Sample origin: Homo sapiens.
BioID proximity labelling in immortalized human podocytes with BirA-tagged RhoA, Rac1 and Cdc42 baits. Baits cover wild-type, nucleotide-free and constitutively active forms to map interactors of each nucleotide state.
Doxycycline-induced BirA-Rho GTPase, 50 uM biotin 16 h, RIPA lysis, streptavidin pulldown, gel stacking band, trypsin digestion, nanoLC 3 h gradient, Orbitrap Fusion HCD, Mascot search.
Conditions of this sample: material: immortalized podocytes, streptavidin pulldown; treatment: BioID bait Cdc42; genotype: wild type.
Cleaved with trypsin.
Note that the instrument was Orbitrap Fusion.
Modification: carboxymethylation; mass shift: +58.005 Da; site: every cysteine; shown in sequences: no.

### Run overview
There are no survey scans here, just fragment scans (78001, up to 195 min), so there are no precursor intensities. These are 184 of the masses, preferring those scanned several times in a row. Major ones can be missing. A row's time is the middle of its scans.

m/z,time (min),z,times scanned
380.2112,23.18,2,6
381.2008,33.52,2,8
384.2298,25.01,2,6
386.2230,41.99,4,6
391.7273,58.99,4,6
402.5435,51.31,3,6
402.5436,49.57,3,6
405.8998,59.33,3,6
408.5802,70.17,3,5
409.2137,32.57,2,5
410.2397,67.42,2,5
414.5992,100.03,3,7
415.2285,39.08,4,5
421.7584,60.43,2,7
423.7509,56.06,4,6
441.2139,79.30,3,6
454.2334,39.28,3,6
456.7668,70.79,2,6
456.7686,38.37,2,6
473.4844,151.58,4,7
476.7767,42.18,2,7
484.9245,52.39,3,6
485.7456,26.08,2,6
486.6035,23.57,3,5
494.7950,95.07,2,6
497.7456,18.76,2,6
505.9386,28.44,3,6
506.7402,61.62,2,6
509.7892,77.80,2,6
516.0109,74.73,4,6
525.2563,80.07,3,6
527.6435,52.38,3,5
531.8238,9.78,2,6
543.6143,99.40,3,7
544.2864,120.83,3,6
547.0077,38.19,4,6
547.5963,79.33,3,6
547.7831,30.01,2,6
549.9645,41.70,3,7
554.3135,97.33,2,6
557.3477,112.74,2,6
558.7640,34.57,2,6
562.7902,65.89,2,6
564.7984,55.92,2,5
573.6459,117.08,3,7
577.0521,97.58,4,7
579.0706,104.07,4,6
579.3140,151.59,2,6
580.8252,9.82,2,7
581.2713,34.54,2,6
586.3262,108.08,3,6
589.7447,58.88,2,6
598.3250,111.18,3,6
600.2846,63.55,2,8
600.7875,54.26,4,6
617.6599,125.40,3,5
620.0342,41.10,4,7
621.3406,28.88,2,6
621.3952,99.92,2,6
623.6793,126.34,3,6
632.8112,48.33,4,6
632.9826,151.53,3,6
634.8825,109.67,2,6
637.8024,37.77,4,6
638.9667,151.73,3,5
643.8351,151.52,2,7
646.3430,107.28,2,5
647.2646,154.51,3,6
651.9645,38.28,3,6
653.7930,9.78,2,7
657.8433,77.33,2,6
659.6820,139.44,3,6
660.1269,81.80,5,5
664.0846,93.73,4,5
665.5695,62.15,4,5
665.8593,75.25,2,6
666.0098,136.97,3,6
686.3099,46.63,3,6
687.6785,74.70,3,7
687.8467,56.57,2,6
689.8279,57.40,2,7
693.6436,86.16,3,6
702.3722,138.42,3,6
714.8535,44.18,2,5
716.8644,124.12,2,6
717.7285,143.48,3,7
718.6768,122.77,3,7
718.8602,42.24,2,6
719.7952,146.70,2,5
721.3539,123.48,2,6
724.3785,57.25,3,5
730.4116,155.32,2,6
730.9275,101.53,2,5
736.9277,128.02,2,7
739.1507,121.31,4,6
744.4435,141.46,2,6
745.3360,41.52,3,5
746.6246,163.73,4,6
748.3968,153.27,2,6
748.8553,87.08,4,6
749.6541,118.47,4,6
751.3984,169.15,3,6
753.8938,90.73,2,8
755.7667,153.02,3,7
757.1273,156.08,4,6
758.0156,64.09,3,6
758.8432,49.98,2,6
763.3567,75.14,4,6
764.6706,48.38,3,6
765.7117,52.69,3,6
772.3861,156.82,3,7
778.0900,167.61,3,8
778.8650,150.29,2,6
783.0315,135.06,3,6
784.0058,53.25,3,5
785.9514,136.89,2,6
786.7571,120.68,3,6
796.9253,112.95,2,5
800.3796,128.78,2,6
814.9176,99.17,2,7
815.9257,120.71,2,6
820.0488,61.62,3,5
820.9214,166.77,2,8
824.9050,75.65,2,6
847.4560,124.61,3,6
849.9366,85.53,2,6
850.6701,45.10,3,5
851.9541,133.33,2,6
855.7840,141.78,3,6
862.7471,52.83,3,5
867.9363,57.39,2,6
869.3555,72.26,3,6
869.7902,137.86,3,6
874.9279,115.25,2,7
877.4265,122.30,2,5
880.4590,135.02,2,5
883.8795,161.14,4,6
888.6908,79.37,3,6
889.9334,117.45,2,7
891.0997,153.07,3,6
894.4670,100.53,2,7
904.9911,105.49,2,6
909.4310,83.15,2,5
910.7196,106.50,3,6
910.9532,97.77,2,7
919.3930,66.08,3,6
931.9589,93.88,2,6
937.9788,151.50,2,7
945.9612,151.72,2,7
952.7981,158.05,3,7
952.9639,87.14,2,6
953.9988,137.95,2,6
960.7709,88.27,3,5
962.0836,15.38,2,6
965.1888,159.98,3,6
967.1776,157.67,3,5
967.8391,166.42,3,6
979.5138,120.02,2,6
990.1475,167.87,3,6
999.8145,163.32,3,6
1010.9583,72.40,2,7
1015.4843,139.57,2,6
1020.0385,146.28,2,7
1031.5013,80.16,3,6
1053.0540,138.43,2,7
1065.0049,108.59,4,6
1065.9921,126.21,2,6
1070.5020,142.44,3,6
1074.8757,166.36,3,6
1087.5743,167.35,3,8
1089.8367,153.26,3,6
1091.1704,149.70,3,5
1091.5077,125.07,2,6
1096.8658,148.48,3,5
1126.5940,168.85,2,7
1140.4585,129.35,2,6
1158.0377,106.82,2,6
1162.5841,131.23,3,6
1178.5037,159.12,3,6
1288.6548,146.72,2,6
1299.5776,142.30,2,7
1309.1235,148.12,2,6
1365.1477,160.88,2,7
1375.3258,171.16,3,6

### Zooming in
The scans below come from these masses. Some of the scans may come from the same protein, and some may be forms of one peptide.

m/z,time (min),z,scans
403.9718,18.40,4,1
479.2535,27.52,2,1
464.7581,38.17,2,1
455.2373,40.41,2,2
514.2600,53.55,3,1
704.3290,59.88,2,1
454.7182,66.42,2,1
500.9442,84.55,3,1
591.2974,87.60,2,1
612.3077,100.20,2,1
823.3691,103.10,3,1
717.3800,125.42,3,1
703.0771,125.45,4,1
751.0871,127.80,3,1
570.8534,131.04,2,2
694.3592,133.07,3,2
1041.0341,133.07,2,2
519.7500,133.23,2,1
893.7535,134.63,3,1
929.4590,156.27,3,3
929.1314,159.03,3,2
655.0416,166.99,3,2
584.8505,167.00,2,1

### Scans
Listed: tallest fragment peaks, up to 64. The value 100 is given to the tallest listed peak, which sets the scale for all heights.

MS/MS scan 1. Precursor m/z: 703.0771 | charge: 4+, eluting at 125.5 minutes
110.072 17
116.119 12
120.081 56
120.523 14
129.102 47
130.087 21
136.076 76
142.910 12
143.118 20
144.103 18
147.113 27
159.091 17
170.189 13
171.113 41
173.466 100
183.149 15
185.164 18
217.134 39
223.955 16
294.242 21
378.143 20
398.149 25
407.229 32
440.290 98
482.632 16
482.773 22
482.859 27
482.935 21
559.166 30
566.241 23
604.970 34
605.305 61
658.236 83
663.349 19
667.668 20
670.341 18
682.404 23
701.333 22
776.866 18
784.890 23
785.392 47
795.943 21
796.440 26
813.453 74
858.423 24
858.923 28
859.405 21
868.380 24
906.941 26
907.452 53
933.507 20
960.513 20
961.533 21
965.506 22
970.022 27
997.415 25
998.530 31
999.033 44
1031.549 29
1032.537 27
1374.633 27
Likeliest peptide: CVHCVPLEPFDEDYLNHLEPPVK
Posterior probability: 0.99
Source protein: Nuclear protein localization protein 4 homolog (NPLOC4, Q8TAT6)
What each peak is: 110.072 = immonium H | 120.081 = immonium F | 129.102 = y1-H2O | 130.087 = y1-NH3 | 136.076 = immonium Y | 147.113 = y1 | 378.143 = b6^2 | 398.149 = b3 | 440.290 = y4 | 559.166 = b4 | 604.970 = y15^3 | 605.305 = y15^3 iso1 | 658.236 = b5 | 682.404 = y6 | 784.890 = y13^2 | 858.423 = y14^2 | 858.923 = y14^2 iso1 | 868.380 = b7 | 906.941 = y15^2 | 933.507 = y8 | 997.415 = b8

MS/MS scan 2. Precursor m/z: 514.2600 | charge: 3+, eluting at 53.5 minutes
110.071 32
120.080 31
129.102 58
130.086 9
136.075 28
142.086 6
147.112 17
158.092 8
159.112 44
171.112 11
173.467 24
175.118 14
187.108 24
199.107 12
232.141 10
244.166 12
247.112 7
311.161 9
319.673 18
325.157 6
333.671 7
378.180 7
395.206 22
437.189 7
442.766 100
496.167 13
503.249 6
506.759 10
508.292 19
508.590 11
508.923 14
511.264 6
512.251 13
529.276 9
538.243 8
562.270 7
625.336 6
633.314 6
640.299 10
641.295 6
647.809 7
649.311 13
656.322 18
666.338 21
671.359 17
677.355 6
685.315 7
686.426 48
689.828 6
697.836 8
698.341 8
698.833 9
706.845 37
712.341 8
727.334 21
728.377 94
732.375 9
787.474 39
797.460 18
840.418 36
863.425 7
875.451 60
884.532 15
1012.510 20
Likeliest peptide: KTGNQHFGYLYGR
Posterior probability: 0.99
Source protein: Nuclear protein localization protein 4 homolog (NPLOC4, Q8TAT6)
What each peak is: 110.071 = immonium H | 120.080 = immonium F | 136.075 = immonium Y | 158.092 = y1-NH3 | 175.118 = y1 | 232.141 = y2 | 325.157 = b6-NH3^2 | 333.671 = b6^2 | 378.180 = y3-NH3 | 395.206 = y3 | 437.189 = internal GNQH | 506.759 = y8^2 | 508.292 = y4 | 508.590 = precursor-NH3^3 | 508.923 = precursor-NH3^3 iso1 | 511.264 = b5-H2O | 512.251 = b5-NH3 | 529.276 = b5 | 562.270 = y9-NH3^2 | 647.809 = y11-NH3^2 | 649.311 = b6-NH3 | 656.322 = y11^2 | 666.338 = b6 | 671.359 = y5 | 697.836 = y12-H2O^2 | 698.341 = y12-NH3^2 | 706.845 = y12^2 | 728.377 = y6 | 875.451 = y7 | 1012.510 = y8

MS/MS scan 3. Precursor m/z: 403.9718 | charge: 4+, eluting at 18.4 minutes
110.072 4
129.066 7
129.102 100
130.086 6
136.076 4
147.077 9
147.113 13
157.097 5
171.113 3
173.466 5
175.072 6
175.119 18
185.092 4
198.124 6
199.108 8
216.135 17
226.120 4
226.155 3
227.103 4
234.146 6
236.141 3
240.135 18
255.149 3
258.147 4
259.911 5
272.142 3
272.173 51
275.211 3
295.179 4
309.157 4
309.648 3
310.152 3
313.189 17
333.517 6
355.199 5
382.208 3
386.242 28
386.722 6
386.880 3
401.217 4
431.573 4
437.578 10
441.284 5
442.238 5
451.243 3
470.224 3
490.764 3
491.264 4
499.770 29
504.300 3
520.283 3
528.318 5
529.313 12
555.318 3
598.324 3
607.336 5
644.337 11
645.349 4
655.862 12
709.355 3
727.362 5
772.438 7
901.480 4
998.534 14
Likeliest peptide: SSKPSKPEKDKEPR
Posterior probability: 0.99
Source protein: Replication factor C subunit 1 (RFC1, P35251)
What each peak is: 147.077 = a2 | 157.097 = internal PS-CO | 175.072 = b2 | 175.119 = y1 | 185.092 = internal PS | 198.124 = internal SK-H2O | 199.108 = internal PE-CO | 216.135 = internal SK | 226.155 = internal KP | 227.103 = internal PE | 255.149 = y2-NH3 | 258.147 = y6^3 | 272.173 = y2 | 295.179 = internal SKP-H2O | 313.189 = internal SKP | 333.517 = y8^3 | 355.199 = internal KPE | 382.208 = b4-H2O | 386.722 = y6^2 | 401.217 = y3 | 437.578 = y11^3 | 441.284 = internal KPSK | 442.238 = y7-H2O^2 | 451.243 = y7^2 | 470.224 = b5-NH3 | 490.764 = y8-H2O^2 | 491.264 = y8-NH3^2 | 499.770 = y8^2 | 529.313 = y4 | 598.324 = b6-NH3 | 607.336 = y10^2 | 644.337 = y5 | 655.862 = y11^2 | 772.438 = y6 | 901.480 = y7 | 998.534 = y8

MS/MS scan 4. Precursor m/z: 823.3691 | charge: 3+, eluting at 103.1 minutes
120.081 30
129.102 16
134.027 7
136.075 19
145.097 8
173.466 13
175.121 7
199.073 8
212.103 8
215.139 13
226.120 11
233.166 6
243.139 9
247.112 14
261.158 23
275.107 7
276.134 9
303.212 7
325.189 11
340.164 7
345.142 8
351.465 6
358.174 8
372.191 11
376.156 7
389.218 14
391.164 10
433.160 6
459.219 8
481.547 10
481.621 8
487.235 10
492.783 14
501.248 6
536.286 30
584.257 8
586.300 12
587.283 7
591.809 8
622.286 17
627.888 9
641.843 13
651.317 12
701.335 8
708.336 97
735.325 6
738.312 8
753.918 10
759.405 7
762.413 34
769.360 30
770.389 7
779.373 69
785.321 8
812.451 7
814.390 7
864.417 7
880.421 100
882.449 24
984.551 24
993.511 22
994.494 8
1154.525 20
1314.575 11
Likeliest peptide: NKDTYFLSSEECITAGDFQNK
Posterior probability: 0.99
Source protein: Nuclear protein localization protein 4 homolog (NPLOC4, Q8TAT6)
What each peak is: 120.081 = immonium F | 129.102 = y1-H2O | 136.075 = immonium Y | 215.139 = internal IT | 226.120 = b2-NH3 | 247.112 = internal CI-CO | 261.158 = y2 | 275.107 = internal CI | 340.164 = b3-H2O | 345.142 = internal TAGD | 358.174 = b3 | 372.191 = y3-NH3 | 376.156 = internal CIT | 389.218 = y3 | 391.164 = internal DFQ | 433.160 = internal SSEE | 459.219 = b4 | 536.286 = y4 | 622.286 = b5 | 651.317 = y5 | 708.336 = y6 | 738.312 = b12^2 | 769.360 = b6 | 779.373 = y7 | 785.321 = y14-NH3^2 | 864.417 = b7-H2O | 880.421 = y8 | 882.449 = b7 | 993.511 = y9 | 1154.525 = y10 | 1314.575 = b11

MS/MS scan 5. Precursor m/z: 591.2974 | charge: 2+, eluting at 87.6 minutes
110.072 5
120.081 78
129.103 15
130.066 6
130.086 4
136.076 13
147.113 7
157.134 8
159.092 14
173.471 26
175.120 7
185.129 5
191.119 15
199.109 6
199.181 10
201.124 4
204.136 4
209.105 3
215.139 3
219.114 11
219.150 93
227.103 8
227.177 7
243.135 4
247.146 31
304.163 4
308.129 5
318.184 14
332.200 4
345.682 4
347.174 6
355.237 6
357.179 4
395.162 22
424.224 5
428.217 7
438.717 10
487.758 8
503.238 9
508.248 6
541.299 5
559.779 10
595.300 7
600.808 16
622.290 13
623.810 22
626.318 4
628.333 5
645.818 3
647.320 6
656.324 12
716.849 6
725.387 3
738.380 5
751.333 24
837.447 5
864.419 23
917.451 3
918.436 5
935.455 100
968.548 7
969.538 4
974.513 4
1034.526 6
Likeliest peptide: FVALENISCK
Posterior probability: 0.99
Source protein: Nuclear protein localization protein 4 homolog (NPLOC4, Q8TAT6)
What each peak is: 120.081 = immonium F | 129.103 = y1-H2O | 130.086 = y1-NH3 | 147.113 = y1 | 157.134 = internal AL-CO | 185.129 = internal AL | 201.124 = internal IS | 215.139 = internal LE-CO | 219.150 = a2 | 243.135 = internal LE | 247.146 = b2 | 308.129 = y2 | 318.184 = b3 | 357.179 = internal LEN | 395.162 = y3 | 428.217 = internal ALEN | 508.248 = y4 | 622.290 = y5 | 751.333 = y6 | 864.419 = y7 | 917.451 = y8-H2O | 918.436 = y8-NH3 | 935.455 = y8 | 1034.526 = y9
Probably co-isolated: AFLIEPEHVNTVGYGK (3+, m/z 591.98): 204.136 = y2 | 219.114 = b2 | 332.200 = b3 | 424.224 = y4 | 738.380 = y7 | 837.447 = y8 | 974.513 = y9

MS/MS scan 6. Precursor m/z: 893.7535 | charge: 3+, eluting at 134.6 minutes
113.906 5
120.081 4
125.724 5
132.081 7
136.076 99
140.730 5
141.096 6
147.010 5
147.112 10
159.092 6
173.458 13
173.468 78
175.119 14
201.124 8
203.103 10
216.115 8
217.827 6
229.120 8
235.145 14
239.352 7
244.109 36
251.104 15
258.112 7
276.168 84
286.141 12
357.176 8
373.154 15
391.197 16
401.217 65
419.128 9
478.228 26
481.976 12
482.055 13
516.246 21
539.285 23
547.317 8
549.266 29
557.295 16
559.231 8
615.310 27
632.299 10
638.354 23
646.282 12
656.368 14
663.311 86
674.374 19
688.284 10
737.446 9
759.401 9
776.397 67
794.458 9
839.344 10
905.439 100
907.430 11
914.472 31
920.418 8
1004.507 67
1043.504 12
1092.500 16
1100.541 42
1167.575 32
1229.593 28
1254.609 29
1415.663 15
Likeliest peptide: TTTASLVCQELGYSYVELNASDTR
Posterior probability: 0.99
Source protein: Replication factor C subunit 1 (RFC1, P35251)
What each peak is: 136.076 = immonium Y | 175.119 = y1 | 201.124 = internal SL | 203.103 = b2 | 229.120 = internal VE | 251.104 = internal YS | 258.112 = internal QE | 276.168 = y2 | 286.141 = b3-H2O | 357.176 = b4-H2O | 391.197 = y3 | 419.128 = internal CQE | 478.228 = y4 | 549.266 = y5 | 557.295 = b6-H2O | 646.282 = y6-NH3 | 656.368 = b7-H2O | 663.311 = y6 | 674.374 = b7 | 776.397 = y7 | 905.439 = y8 | 1004.507 = y9 | 1092.500 = b10 | 1100.541 = y19-H2O^2 | 1167.575 = y10 | 1254.609 = y11

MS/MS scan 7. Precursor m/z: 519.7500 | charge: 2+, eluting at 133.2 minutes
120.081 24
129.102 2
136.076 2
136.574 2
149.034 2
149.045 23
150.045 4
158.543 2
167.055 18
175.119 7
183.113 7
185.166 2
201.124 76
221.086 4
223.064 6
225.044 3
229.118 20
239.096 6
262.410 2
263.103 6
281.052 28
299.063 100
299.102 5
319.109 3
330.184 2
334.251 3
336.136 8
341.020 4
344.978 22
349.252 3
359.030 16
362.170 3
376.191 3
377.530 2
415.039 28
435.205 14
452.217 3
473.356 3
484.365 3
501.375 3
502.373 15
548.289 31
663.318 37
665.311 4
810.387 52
Likeliest peptide: DLFDLVCR
Posterior probability: 0.99
Source protein: Merlin (NF2, P35240)
What each peak is: 120.081 = immonium F | 175.119 = y1 | 201.124 = a2 | 229.118 = b2 | 263.103 = internal FD | 319.109 = y2-NH3 | 336.136 = y2 | 376.191 = b3 | 435.205 = y3 | 548.289 = y4 | 663.318 = y5 | 810.387 = y6

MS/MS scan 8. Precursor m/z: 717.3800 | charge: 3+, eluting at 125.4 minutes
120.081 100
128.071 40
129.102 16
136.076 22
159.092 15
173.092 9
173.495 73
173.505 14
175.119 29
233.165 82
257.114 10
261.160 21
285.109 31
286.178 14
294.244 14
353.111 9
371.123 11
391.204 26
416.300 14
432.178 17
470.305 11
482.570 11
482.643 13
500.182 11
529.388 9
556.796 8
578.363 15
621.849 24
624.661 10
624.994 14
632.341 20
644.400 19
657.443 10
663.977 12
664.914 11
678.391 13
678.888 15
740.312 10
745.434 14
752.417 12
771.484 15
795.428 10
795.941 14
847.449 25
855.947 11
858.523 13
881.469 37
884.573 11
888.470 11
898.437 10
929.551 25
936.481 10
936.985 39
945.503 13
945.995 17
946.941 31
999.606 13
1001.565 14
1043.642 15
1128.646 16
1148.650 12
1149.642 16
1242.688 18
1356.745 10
Likeliest peptide: FLQGDSFLNEDLNQLIKR
Posterior probability: 0.99
Source protein: Nucleolar complex protein 3 homolog (NOC3L, Q8WTT2)
What each peak is: 120.081 = immonium F | 175.119 = y1 | 233.165 = a2 | 261.160 = b2 | 416.300 = y3 | 529.388 = y4 | 621.849 = y10^2 | 657.443 = y5 | 678.391 = y11^2 | 678.888 = y11^2 iso1 | 771.484 = y6 | 795.428 = y13^2 | 881.469 = y15^2 | 884.573 = y7 | 936.481 = y16-H2O^2 | 936.985 = y16-NH3^2 | 945.503 = y16^2 | 999.606 = y8 | 1128.646 = y9 | 1242.688 = y10

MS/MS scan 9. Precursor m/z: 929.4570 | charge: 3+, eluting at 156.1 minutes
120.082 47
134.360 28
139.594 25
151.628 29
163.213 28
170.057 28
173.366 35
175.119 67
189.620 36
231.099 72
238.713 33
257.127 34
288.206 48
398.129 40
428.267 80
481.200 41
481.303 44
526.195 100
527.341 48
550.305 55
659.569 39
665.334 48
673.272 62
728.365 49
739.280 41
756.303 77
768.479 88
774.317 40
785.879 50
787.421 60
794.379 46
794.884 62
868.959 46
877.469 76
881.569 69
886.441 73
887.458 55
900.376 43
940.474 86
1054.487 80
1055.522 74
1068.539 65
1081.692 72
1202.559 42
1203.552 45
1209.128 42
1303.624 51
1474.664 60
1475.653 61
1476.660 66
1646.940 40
Likeliest peptide: TEIQQQSALSLLNGTFDFQN(+0.98)DFLR
Posterior probability: 0.90
Source protein: Signal recognition particle receptor subunit alpha (SRPRA, P08240)
What each peak is: 120.082 = immonium F | 175.119 = y1 | 231.099 = b2 | 288.206 = y2 | 550.305 = y4 | 665.334 = y5 | 728.365 = b6 | 785.879 = y13-NH3^2 | 794.379 = y13^2 | 794.884 = y13^2 iso1 | 886.441 = b8 | 940.474 = y7 | 1068.539 = b10-H2O | 1202.559 = y9 | 1203.552 = y9 iso1 | 1303.624 = y10 | 1474.664 = y12

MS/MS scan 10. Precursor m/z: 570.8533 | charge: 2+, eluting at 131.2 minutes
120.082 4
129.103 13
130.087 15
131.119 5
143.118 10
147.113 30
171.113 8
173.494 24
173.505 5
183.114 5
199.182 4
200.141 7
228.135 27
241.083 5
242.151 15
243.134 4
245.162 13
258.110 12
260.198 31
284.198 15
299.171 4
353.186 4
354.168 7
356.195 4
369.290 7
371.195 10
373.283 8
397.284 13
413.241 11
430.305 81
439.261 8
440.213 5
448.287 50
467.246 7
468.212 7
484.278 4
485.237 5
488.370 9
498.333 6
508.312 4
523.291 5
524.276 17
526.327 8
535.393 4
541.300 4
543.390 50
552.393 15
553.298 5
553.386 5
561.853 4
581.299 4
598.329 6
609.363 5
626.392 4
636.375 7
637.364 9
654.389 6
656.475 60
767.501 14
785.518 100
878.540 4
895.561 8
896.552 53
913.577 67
Likeliest peptide: GGIQELIGLIK
Posterior probability: 0.99
Source protein: Replication factor C subunit 1 (RFC1, P35251)
What each peak is: 129.103 = y1-H2O | 130.087 = y1-NH3 | 143.118 = internal GI-CO | 147.113 = y1 | 171.113 = internal GI | 200.141 = a3 | 228.135 = b3 | 242.151 = internal IQ | 243.134 = internal EL | 258.110 = internal QE | 260.198 = y2 | 284.198 = internal LIG | 299.171 = internal GIQ | 353.186 = internal IQE-H2O | 356.195 = b4 | 371.195 = internal IQE | 373.283 = y3 | 397.284 = internal LIGL | 413.241 = internal ELIG | 430.305 = y4 | 448.287 = y8-H2O^2 | 468.212 = b5-NH3 | 484.278 = internal IQEL | 485.237 = b5 | 543.390 = y5 | 561.853 = precursor-H2O^2 | 581.299 = b6-NH3 | 598.329 = b6 | 656.475 = y6 | 767.501 = y7-H2O | 785.518 = y7 | 895.561 = y8-H2O | 896.552 = y8-NH3 | 913.577 = y8

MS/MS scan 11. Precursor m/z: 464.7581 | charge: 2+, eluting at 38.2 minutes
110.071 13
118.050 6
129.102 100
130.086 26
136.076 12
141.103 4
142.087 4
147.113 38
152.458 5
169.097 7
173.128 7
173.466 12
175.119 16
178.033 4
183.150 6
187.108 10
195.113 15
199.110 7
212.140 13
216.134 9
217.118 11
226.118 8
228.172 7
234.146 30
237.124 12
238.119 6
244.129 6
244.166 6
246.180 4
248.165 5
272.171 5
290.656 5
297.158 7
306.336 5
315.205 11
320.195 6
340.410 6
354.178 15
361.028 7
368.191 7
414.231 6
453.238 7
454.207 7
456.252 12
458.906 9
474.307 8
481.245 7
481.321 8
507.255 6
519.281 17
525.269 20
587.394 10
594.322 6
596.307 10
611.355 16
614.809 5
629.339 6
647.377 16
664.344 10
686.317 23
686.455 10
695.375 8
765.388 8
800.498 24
Likeliest peptide: (-17.03)-QAVKDAVSK
Posterior probability: 0.99
Source protein: Nucleolar complex protein 3 homolog (NOC3L, Q8WTT2)
What each peak is: 129.102 = y1-H2O | 130.086 = y1-NH3 | 147.113 = y1 | 216.134 = y2-H2O | 217.118 = y2-NH3 | 234.146 = y2 | 315.205 = y3-H2O | 456.252 = precursor-NH3^2 | 507.255 = b5-H2O | 519.281 = y5 | 525.269 = b5 | 596.307 = b6 | 647.377 = y6 | 695.375 = b7 | 765.388 = b8-NH3

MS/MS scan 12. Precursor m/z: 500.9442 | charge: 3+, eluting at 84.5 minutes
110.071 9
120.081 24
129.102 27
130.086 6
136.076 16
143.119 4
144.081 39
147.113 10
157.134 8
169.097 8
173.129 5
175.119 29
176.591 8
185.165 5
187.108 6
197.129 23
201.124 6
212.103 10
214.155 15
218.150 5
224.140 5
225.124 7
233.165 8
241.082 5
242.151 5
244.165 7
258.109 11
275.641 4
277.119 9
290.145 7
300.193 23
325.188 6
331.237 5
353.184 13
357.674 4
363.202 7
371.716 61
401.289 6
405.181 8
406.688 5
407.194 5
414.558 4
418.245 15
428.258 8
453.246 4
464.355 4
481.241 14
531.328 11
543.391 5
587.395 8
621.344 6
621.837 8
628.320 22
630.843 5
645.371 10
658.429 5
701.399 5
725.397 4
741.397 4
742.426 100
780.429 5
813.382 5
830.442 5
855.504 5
Likeliest peptide: QLQEFIPNIKDR
Posterior probability: 0.99
Source protein: Transcription termination factor 1 (TTF1, Q15361)
What each peak is: 120.081 = immonium F | 175.119 = y1 | 212.103 = internal PN | 214.155 = a2 | 224.140 = b2-H2O | 225.124 = b2-NH3 | 242.151 = b2 | 258.109 = internal QE | 277.119 = internal EF | 290.145 = y2 | 325.188 = internal IPN | 353.184 = b3-NH3 | 363.202 = y6-NH3^2 | 371.716 = y6^2 | 405.181 = internal QEF | 418.245 = y3 | 428.258 = y7^2 | 481.241 = b4-H2O | 531.328 = y4 | 621.344 = y10-H2O^2 | 621.837 = y10-NH3^2 | 628.320 = b5-H2O | 645.371 = y5 | 725.397 = y6-NH3 | 741.397 = b6-H2O | 742.426 = y6 | 855.504 = y7

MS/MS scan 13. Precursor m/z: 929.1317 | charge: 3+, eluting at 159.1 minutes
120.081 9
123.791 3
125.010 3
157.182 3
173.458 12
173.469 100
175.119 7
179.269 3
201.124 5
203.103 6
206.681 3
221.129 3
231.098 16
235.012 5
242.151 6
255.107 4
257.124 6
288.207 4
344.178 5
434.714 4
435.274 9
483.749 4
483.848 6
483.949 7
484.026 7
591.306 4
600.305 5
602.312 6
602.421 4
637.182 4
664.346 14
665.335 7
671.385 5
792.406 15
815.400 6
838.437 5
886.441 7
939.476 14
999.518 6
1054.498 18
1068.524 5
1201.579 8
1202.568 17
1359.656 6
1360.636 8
Compared with scan 9, this peptide measures about 0.98 Da lighter. The peaks in common include that scan's b2, b8, y1 and y2. Moved by the same mass: that scan's y5 to 664.346, y9 to 1201.579.
Likeliest peptide: TEIQQQSALSLLNGTFDFQNDFLR
Posterior probability: 0.99
Source protein: Signal recognition particle receptor subunit alpha (SRPRA, P08240)
What each peak is: 120.081 = immonium F | 175.119 = y1 | 203.103 = a2 | 231.098 = b2 | 288.207 = y2 | 344.178 = b3 | 435.274 = y3 | 600.305 = b5 | 664.346 = y5 | 792.406 = y6 | 815.400 = b7 | 886.441 = b8 | 939.476 = y7 | 999.518 = b9 | 1054.498 = y8 | 1068.524 = b10-H2O | 1201.579 = y9 | 1359.656 = y11

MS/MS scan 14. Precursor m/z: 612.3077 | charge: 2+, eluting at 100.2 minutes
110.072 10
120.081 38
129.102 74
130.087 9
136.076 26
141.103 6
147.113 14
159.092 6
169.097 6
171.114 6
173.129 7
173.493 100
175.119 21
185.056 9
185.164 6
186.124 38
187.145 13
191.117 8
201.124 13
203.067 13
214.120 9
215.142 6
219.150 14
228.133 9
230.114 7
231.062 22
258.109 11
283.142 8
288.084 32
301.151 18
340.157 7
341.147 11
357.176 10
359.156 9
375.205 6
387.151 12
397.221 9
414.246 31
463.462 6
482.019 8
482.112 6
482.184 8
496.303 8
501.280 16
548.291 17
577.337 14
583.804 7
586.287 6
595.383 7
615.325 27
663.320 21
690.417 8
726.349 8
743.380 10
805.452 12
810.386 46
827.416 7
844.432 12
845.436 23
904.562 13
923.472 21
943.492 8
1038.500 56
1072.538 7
Relative to scan 7, the neutral mass is about 185.12 Da heavier. Shared peaks include scan 7's y1, y4, y5 and y6.
Likeliest peptide: GKDLFDLVCR
Posterior probability: 0.99
Source protein: Merlin (NF2, P35240)
What each peak is: 120.081 = immonium F | 169.097 = b2-NH3 | 175.119 = y1 | 186.124 = b2 | 283.142 = b3-H2O | 301.151 = b3 | 548.291 = y4 | 583.804 = y9^2 | 663.320 = y5 | 810.386 = y6 | 923.472 = y7 | 1038.500 = y8
Probably co-isolated: DDGVFVQEVTQNSPAAR (3+, m/z 611.63): 231.062 = b2 | 288.084 = b3 | 387.151 = b4 | 414.246 = y4 | 501.280 = y5 | 615.325 = y6 | 743.380 = y7 | 844.432 = y8 | 1072.538 = y10

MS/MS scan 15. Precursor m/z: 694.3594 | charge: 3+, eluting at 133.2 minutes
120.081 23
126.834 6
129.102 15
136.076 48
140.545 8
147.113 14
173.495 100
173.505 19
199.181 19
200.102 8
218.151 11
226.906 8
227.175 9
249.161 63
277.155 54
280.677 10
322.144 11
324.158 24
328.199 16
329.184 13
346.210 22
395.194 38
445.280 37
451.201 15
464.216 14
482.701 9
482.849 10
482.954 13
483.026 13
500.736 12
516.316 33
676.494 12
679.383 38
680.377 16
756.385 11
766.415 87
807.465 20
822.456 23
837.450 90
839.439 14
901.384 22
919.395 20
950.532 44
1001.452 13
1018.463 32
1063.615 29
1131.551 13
Likeliest peptide: IYCPPEASVLLASYAVQAK
Posterior probability: 0.99
Source protein: Merlin (NF2, P35240)
What each peak is: 129.102 = y1-H2O | 136.076 = immonium Y | 147.113 = y1 | 199.181 = internal LL-CO | 200.102 = internal QA | 218.151 = y2 | 227.175 = internal LL | 249.161 = a2 | 277.155 = b2 | 322.144 = internal ASY | 324.158 = internal PPE | 328.199 = y3-H2O | 329.184 = y3-NH3 | 346.210 = y3 | 395.194 = internal PPEA | 445.280 = y4 | 516.316 = y5 | 679.383 = y6 | 766.415 = y7 | 822.456 = y16^2 | 837.450 = y8 | 901.384 = b8-H2O | 919.395 = b8 | 950.532 = y9 | 1018.463 = b9 | 1063.615 = y10 | 1131.551 = b10

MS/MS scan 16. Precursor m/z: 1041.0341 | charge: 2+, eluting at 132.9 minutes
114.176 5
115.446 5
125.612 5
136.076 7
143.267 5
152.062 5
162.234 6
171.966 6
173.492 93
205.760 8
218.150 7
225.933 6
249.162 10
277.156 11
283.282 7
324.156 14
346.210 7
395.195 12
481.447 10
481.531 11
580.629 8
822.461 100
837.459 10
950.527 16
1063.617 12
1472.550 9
Same neutral mass as scan 15, at another charge and at about the same time. Shared peaks include scan 15's b2, y2, y3, y8, y9, y10 and y16^2.
Likeliest peptide: IYCPPEASVLLASYAVQAK
Posterior probability: 0.90
Source protein: Merlin (NF2, P35240)
What each peak is: 136.076 = immonium Y | 218.150 = y2 | 249.162 = a2 | 277.156 = b2 | 324.156 = internal PPE | 346.210 = y3 | 395.195 = internal PPEA | 822.461 = y16^2 | 837.459 = y8 | 950.527 = y9 | 1063.617 = y10

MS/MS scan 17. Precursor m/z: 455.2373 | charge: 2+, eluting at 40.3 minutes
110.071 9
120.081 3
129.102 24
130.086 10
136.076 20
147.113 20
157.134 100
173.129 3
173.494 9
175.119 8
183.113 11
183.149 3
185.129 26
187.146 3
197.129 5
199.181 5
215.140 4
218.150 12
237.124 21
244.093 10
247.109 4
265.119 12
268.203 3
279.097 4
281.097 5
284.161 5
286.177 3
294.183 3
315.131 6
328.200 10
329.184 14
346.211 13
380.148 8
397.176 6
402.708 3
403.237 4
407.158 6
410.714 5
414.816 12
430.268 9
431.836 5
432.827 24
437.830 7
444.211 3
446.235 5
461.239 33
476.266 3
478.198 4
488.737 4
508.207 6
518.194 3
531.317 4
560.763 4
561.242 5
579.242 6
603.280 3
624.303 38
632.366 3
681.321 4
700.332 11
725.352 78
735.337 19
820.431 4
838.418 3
Likeliest peptide: ALTYDQAK
Posterior probability: 0.99
Source protein: Replication factor C subunit 1 (RFC1, P35251)
What each peak is: 129.102 = y1-H2O | 130.086 = y1-NH3 | 136.076 = immonium Y | 147.113 = y1 | 157.134 = a2 | 185.129 = b2 | 187.146 = internal LT-CO | 197.129 = internal LT-H2O | 215.140 = internal LT | 218.150 = y2 | 237.124 = internal TY-CO | 244.093 = internal DQ | 247.109 = internal TY-H2O | 265.119 = internal TY | 279.097 = internal YD | 286.177 = b3 | 315.131 = internal DQA | 328.200 = y3-H2O | 329.184 = y3-NH3 | 346.211 = y3 | 380.148 = internal TYD | 407.158 = internal YDQ | 410.714 = y7-H2O^2 | 444.211 = y4-NH3 | 446.235 = precursor-H2O^2 | 461.239 = y4 | 478.198 = internal YDQA | 508.207 = internal TYDQ | 624.303 = y5 | 725.352 = y6 | 820.431 = y7-H2O

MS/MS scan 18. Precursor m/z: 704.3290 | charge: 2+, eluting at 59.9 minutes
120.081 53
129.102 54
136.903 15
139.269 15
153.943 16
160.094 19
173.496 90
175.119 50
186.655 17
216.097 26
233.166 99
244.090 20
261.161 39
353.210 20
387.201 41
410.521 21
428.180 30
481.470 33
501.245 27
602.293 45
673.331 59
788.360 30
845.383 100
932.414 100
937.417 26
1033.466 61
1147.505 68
Likeliest peptide: LFNTSGDATNPDR
Posterior probability: 0.99
Source protein: Ubiquitin carboxyl-terminal hydrolase 12 (USP12, O75317)
What each peak is: 120.081 = immonium F | 175.119 = y1 | 233.166 = a2 | 261.161 = b2 | 387.201 = y3 | 428.180 = internal TNPD | 501.245 = y4 | 602.293 = y5 | 673.331 = y6 | 788.360 = y7 | 845.383 = y8 | 932.414 = y9 | 1033.466 = y10 | 1147.505 = y11

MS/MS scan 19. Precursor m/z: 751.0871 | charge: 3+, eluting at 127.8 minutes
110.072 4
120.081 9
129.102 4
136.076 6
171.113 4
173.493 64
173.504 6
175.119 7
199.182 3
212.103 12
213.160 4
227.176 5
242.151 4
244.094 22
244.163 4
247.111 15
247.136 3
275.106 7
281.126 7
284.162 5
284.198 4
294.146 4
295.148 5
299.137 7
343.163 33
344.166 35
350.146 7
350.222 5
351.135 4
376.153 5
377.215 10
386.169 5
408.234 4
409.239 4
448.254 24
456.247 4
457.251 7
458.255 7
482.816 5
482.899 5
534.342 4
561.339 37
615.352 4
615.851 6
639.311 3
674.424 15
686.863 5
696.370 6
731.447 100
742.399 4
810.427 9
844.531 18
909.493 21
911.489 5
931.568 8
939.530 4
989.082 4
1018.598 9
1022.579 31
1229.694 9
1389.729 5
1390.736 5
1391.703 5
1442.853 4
Likeliest peptide: LCTLALHVLPNSSIGILATTR
Posterior probability: 0.99
Source protein: Nucleolar complex protein 3 homolog (NOC3L, Q8WTT2)
What each peak is: 110.072 = immonium H | 171.113 = internal IG | 175.119 = y1 | 199.182 = internal IL-CO | 212.103 = internal PN | 213.160 = internal VL | 227.176 = internal IL | 247.111 = a2 | 275.106 = b2 | 281.126 = internal PNS-H2O | 284.198 = internal IGI | 299.137 = internal PNS | 350.222 = internal LHV | 376.153 = b3 | 377.215 = y3 | 386.169 = internal PNSS | 448.254 = y4 | 561.339 = y5 | 615.352 = y12^2 | 674.424 = y6 | 731.447 = y7 | 810.427 = b7 | 844.531 = y8 | 909.493 = b8 | 931.568 = y9 | 989.082 = y19^2 | 1018.598 = y10 | 1022.579 = b9 | 1229.694 = y12 | 1389.729 = b13-H2O | 1390.736 = b13-H2O iso1

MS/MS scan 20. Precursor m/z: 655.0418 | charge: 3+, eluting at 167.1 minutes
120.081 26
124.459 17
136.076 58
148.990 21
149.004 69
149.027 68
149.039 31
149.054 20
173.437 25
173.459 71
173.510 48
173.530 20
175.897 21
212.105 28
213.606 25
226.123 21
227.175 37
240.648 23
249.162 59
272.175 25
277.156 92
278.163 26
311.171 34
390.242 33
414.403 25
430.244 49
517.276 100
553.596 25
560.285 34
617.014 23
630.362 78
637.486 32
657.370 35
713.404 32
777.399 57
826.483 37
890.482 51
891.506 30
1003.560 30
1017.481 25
Likeliest peptide: YLLLFPNVLLM(+15.99)LSASPR
Posterior probability: 0.99
Source protein: Rho guanine nucleotide exchange factor 7 (ARHGEF7, Q14155)
What each peak is: 120.081 = immonium F | 136.076 = immonium Y | 212.105 = internal PN | 227.175 = internal LL | 249.162 = a2 | 272.175 = y2 | 277.156 = b2 | 311.171 = internal PNV | 390.242 = b3 | 430.244 = y4 | 517.276 = y5 | 630.362 = y6 | 657.370 = y12^2 | 713.404 = y7-CH4SO | 777.399 = y7 | 826.483 = y8-CH4SO | 890.482 = y8 | 1003.560 = y9

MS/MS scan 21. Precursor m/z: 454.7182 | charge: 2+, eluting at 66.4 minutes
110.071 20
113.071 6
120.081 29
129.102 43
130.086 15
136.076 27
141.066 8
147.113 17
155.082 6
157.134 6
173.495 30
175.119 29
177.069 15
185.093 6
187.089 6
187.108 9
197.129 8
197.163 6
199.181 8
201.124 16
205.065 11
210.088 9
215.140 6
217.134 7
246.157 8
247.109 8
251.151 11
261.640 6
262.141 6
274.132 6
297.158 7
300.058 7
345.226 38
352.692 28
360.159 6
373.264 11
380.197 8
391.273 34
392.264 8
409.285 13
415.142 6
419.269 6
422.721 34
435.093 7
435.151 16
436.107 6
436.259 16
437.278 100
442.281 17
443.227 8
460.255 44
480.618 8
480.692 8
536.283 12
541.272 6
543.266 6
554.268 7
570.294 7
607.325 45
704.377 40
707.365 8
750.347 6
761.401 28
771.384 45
Likeliest peptide: M(+15.99)GPFDVAR
Posterior probability: 0.99
Source protein: Replication factor C subunit 1 (RFC1, P35251)
What each peak is: 120.081 = immonium F | 141.066 = b2-CH4SO | 175.119 = y1 | 177.069 = a2 | 205.065 = b2 | 246.157 = y2 | 345.226 = y3 | 352.692 = y6^2 | 360.159 = internal PFD | 422.721 = precursor-CH4SO^2 | 443.227 = y4-NH3 | 460.255 = y4 | 607.325 = y5 | 704.377 = y6 | 761.401 = y7

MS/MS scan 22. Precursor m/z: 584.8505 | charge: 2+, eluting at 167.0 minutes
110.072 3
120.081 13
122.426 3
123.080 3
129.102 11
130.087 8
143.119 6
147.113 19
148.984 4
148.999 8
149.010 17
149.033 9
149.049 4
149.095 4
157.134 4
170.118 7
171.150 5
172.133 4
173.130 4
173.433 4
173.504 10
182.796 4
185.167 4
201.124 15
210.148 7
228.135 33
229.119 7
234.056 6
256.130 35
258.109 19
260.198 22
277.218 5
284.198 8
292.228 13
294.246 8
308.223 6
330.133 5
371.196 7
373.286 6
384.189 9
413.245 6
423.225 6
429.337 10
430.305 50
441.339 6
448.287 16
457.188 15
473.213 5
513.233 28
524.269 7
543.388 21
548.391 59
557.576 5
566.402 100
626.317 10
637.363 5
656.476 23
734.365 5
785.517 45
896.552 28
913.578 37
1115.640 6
Compared with scan 10, this peptide measures about 27.99 Da heavier. Recurring here: scan 10's y1, y2, y3, y4, y5, y6, y7 and y8. Shifted by that mass: that scan's b3 to 256.130, b4 to 384.189, b5 to 513.233, b6 to 626.317.
Likeliest peptide: (+27.99)-GGIQELIGLIK
Posterior probability: 0.85
Runners-up: anything else (confidence 0.15)
Source protein: Replication factor C subunit 1 (RFC1, P35251)
What each peak is: 129.102 = y1-H2O | 130.087 = y1-NH3 | 147.113 = y1 | 228.135 = a3 | 256.130 = b3 | 258.109 = internal QE | 260.198 = y2 | 284.198 = internal LIG | 371.196 = internal IQE | 373.286 = y3 | 384.189 = b4 | 430.305 = y4 | 448.287 = y8-H2O^2 | 513.233 = b5 | 543.388 = y5 | 626.317 = b6 | 656.476 = y6 | 785.517 = y7 | 896.552 = y8-NH3 | 913.578 = y8

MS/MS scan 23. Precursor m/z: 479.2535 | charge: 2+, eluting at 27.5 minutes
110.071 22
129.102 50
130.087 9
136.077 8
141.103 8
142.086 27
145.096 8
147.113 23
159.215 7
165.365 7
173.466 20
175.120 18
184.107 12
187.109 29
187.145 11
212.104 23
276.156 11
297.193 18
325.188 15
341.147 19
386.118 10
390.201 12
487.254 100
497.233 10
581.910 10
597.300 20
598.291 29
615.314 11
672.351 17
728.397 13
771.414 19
Likeliest peptide: AGTLQPNEK
Posterior probability: 0.99
Source protein: Cyclin-dependent kinase-like 5 (CDKL5, O76039)
What each peak is: 129.102 = y1-H2O | 130.087 = y1-NH3 | 147.113 = y1 | 212.104 = b3-H2O | 276.156 = y2 | 325.188 = b4-H2O | 341.147 = internal PNE | 390.201 = y3 | 487.254 = y4 | 597.300 = y5-H2O | 598.291 = y5-NH3 | 615.314 = y5 | 728.397 = y6

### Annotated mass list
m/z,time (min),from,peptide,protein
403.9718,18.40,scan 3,SSKPSKPEKDKEPR,RFC1
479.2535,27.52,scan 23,AGTLQPNEK,CDKL5
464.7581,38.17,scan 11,(-17.03)-QAVKDAVSK,NOC3L
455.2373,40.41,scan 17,ALTYDQAK,RFC1
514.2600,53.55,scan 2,KTGNQHFGYLYGR,NPLOC4
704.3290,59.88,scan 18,LFNTSGDATNPDR,USP12
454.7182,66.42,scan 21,M(+15.99)GPFDVAR,RFC1
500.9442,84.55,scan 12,QLQEFIPNIKDR,TTF1
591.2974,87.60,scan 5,FVALENISCK,NPLOC4
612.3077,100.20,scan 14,GKDLFDLVCR,NF2
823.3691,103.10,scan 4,NKDTYFLSSEECITAGDFQNK,NPLOC4
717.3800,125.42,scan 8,FLQGDSFLNEDLNQLIKR,NOC3L
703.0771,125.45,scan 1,CVHCVPLEPFDEDYLNHLEPPVK,NPLOC4
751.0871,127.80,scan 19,LCTLALHVLPNSSIGILATTR,NOC3L
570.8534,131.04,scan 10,GGIQELIGLIK,RFC1
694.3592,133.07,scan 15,IYCPPEASVLLASYAVQAK,NF2
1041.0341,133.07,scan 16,IYCPPEASVLLASYAVQAK,NF2
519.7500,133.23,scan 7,DLFDLVCR,NF2
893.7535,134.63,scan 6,TTTASLVCQELGYSYVELNASDTR,RFC1
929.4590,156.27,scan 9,TEIQQQSALSLLNGTFDFQN(+0.98)DFLR,SRPRA
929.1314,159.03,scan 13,TEIQQQSALSLLNGTFDFQNDFLR,SRPRA
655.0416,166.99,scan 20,YLLLFPNVLLM(+15.99)LSASPR,ARHGEF7
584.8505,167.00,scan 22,(+27.99)-GGIQELIGLIK,RFC1

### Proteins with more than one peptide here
- Scans 1, 2, 4 and 5: 4 peptides of Nuclear protein localization protein 4 homolog (NPLOC4, Q8TAT6). These scans cover residues 138-160, 180-189, 243-255 and 330-350 of its 608 residues.
- Scans 3, 6, 10, 17, 21 and 22: 5 peptides of Replication factor C subunit 1 (RFC1, P35251). These scans cover residues 658-681, 732-742, 827-834, 846-853 and 1126-1139 of its 1148 residues.
- Scans 7, 14, 15 and 16: 3 peptides of Merlin (NF2, P35240). These scans cover residues 43-52 and 131-149 of its 595 residues.
- Scans 8, 11 and 19: 3 peptides of Nucleolar complex protein 3 homolog (NOC3L, Q8WTT2). These scans cover residues 51-59, 630-650 and 761-778 of its 800 residues.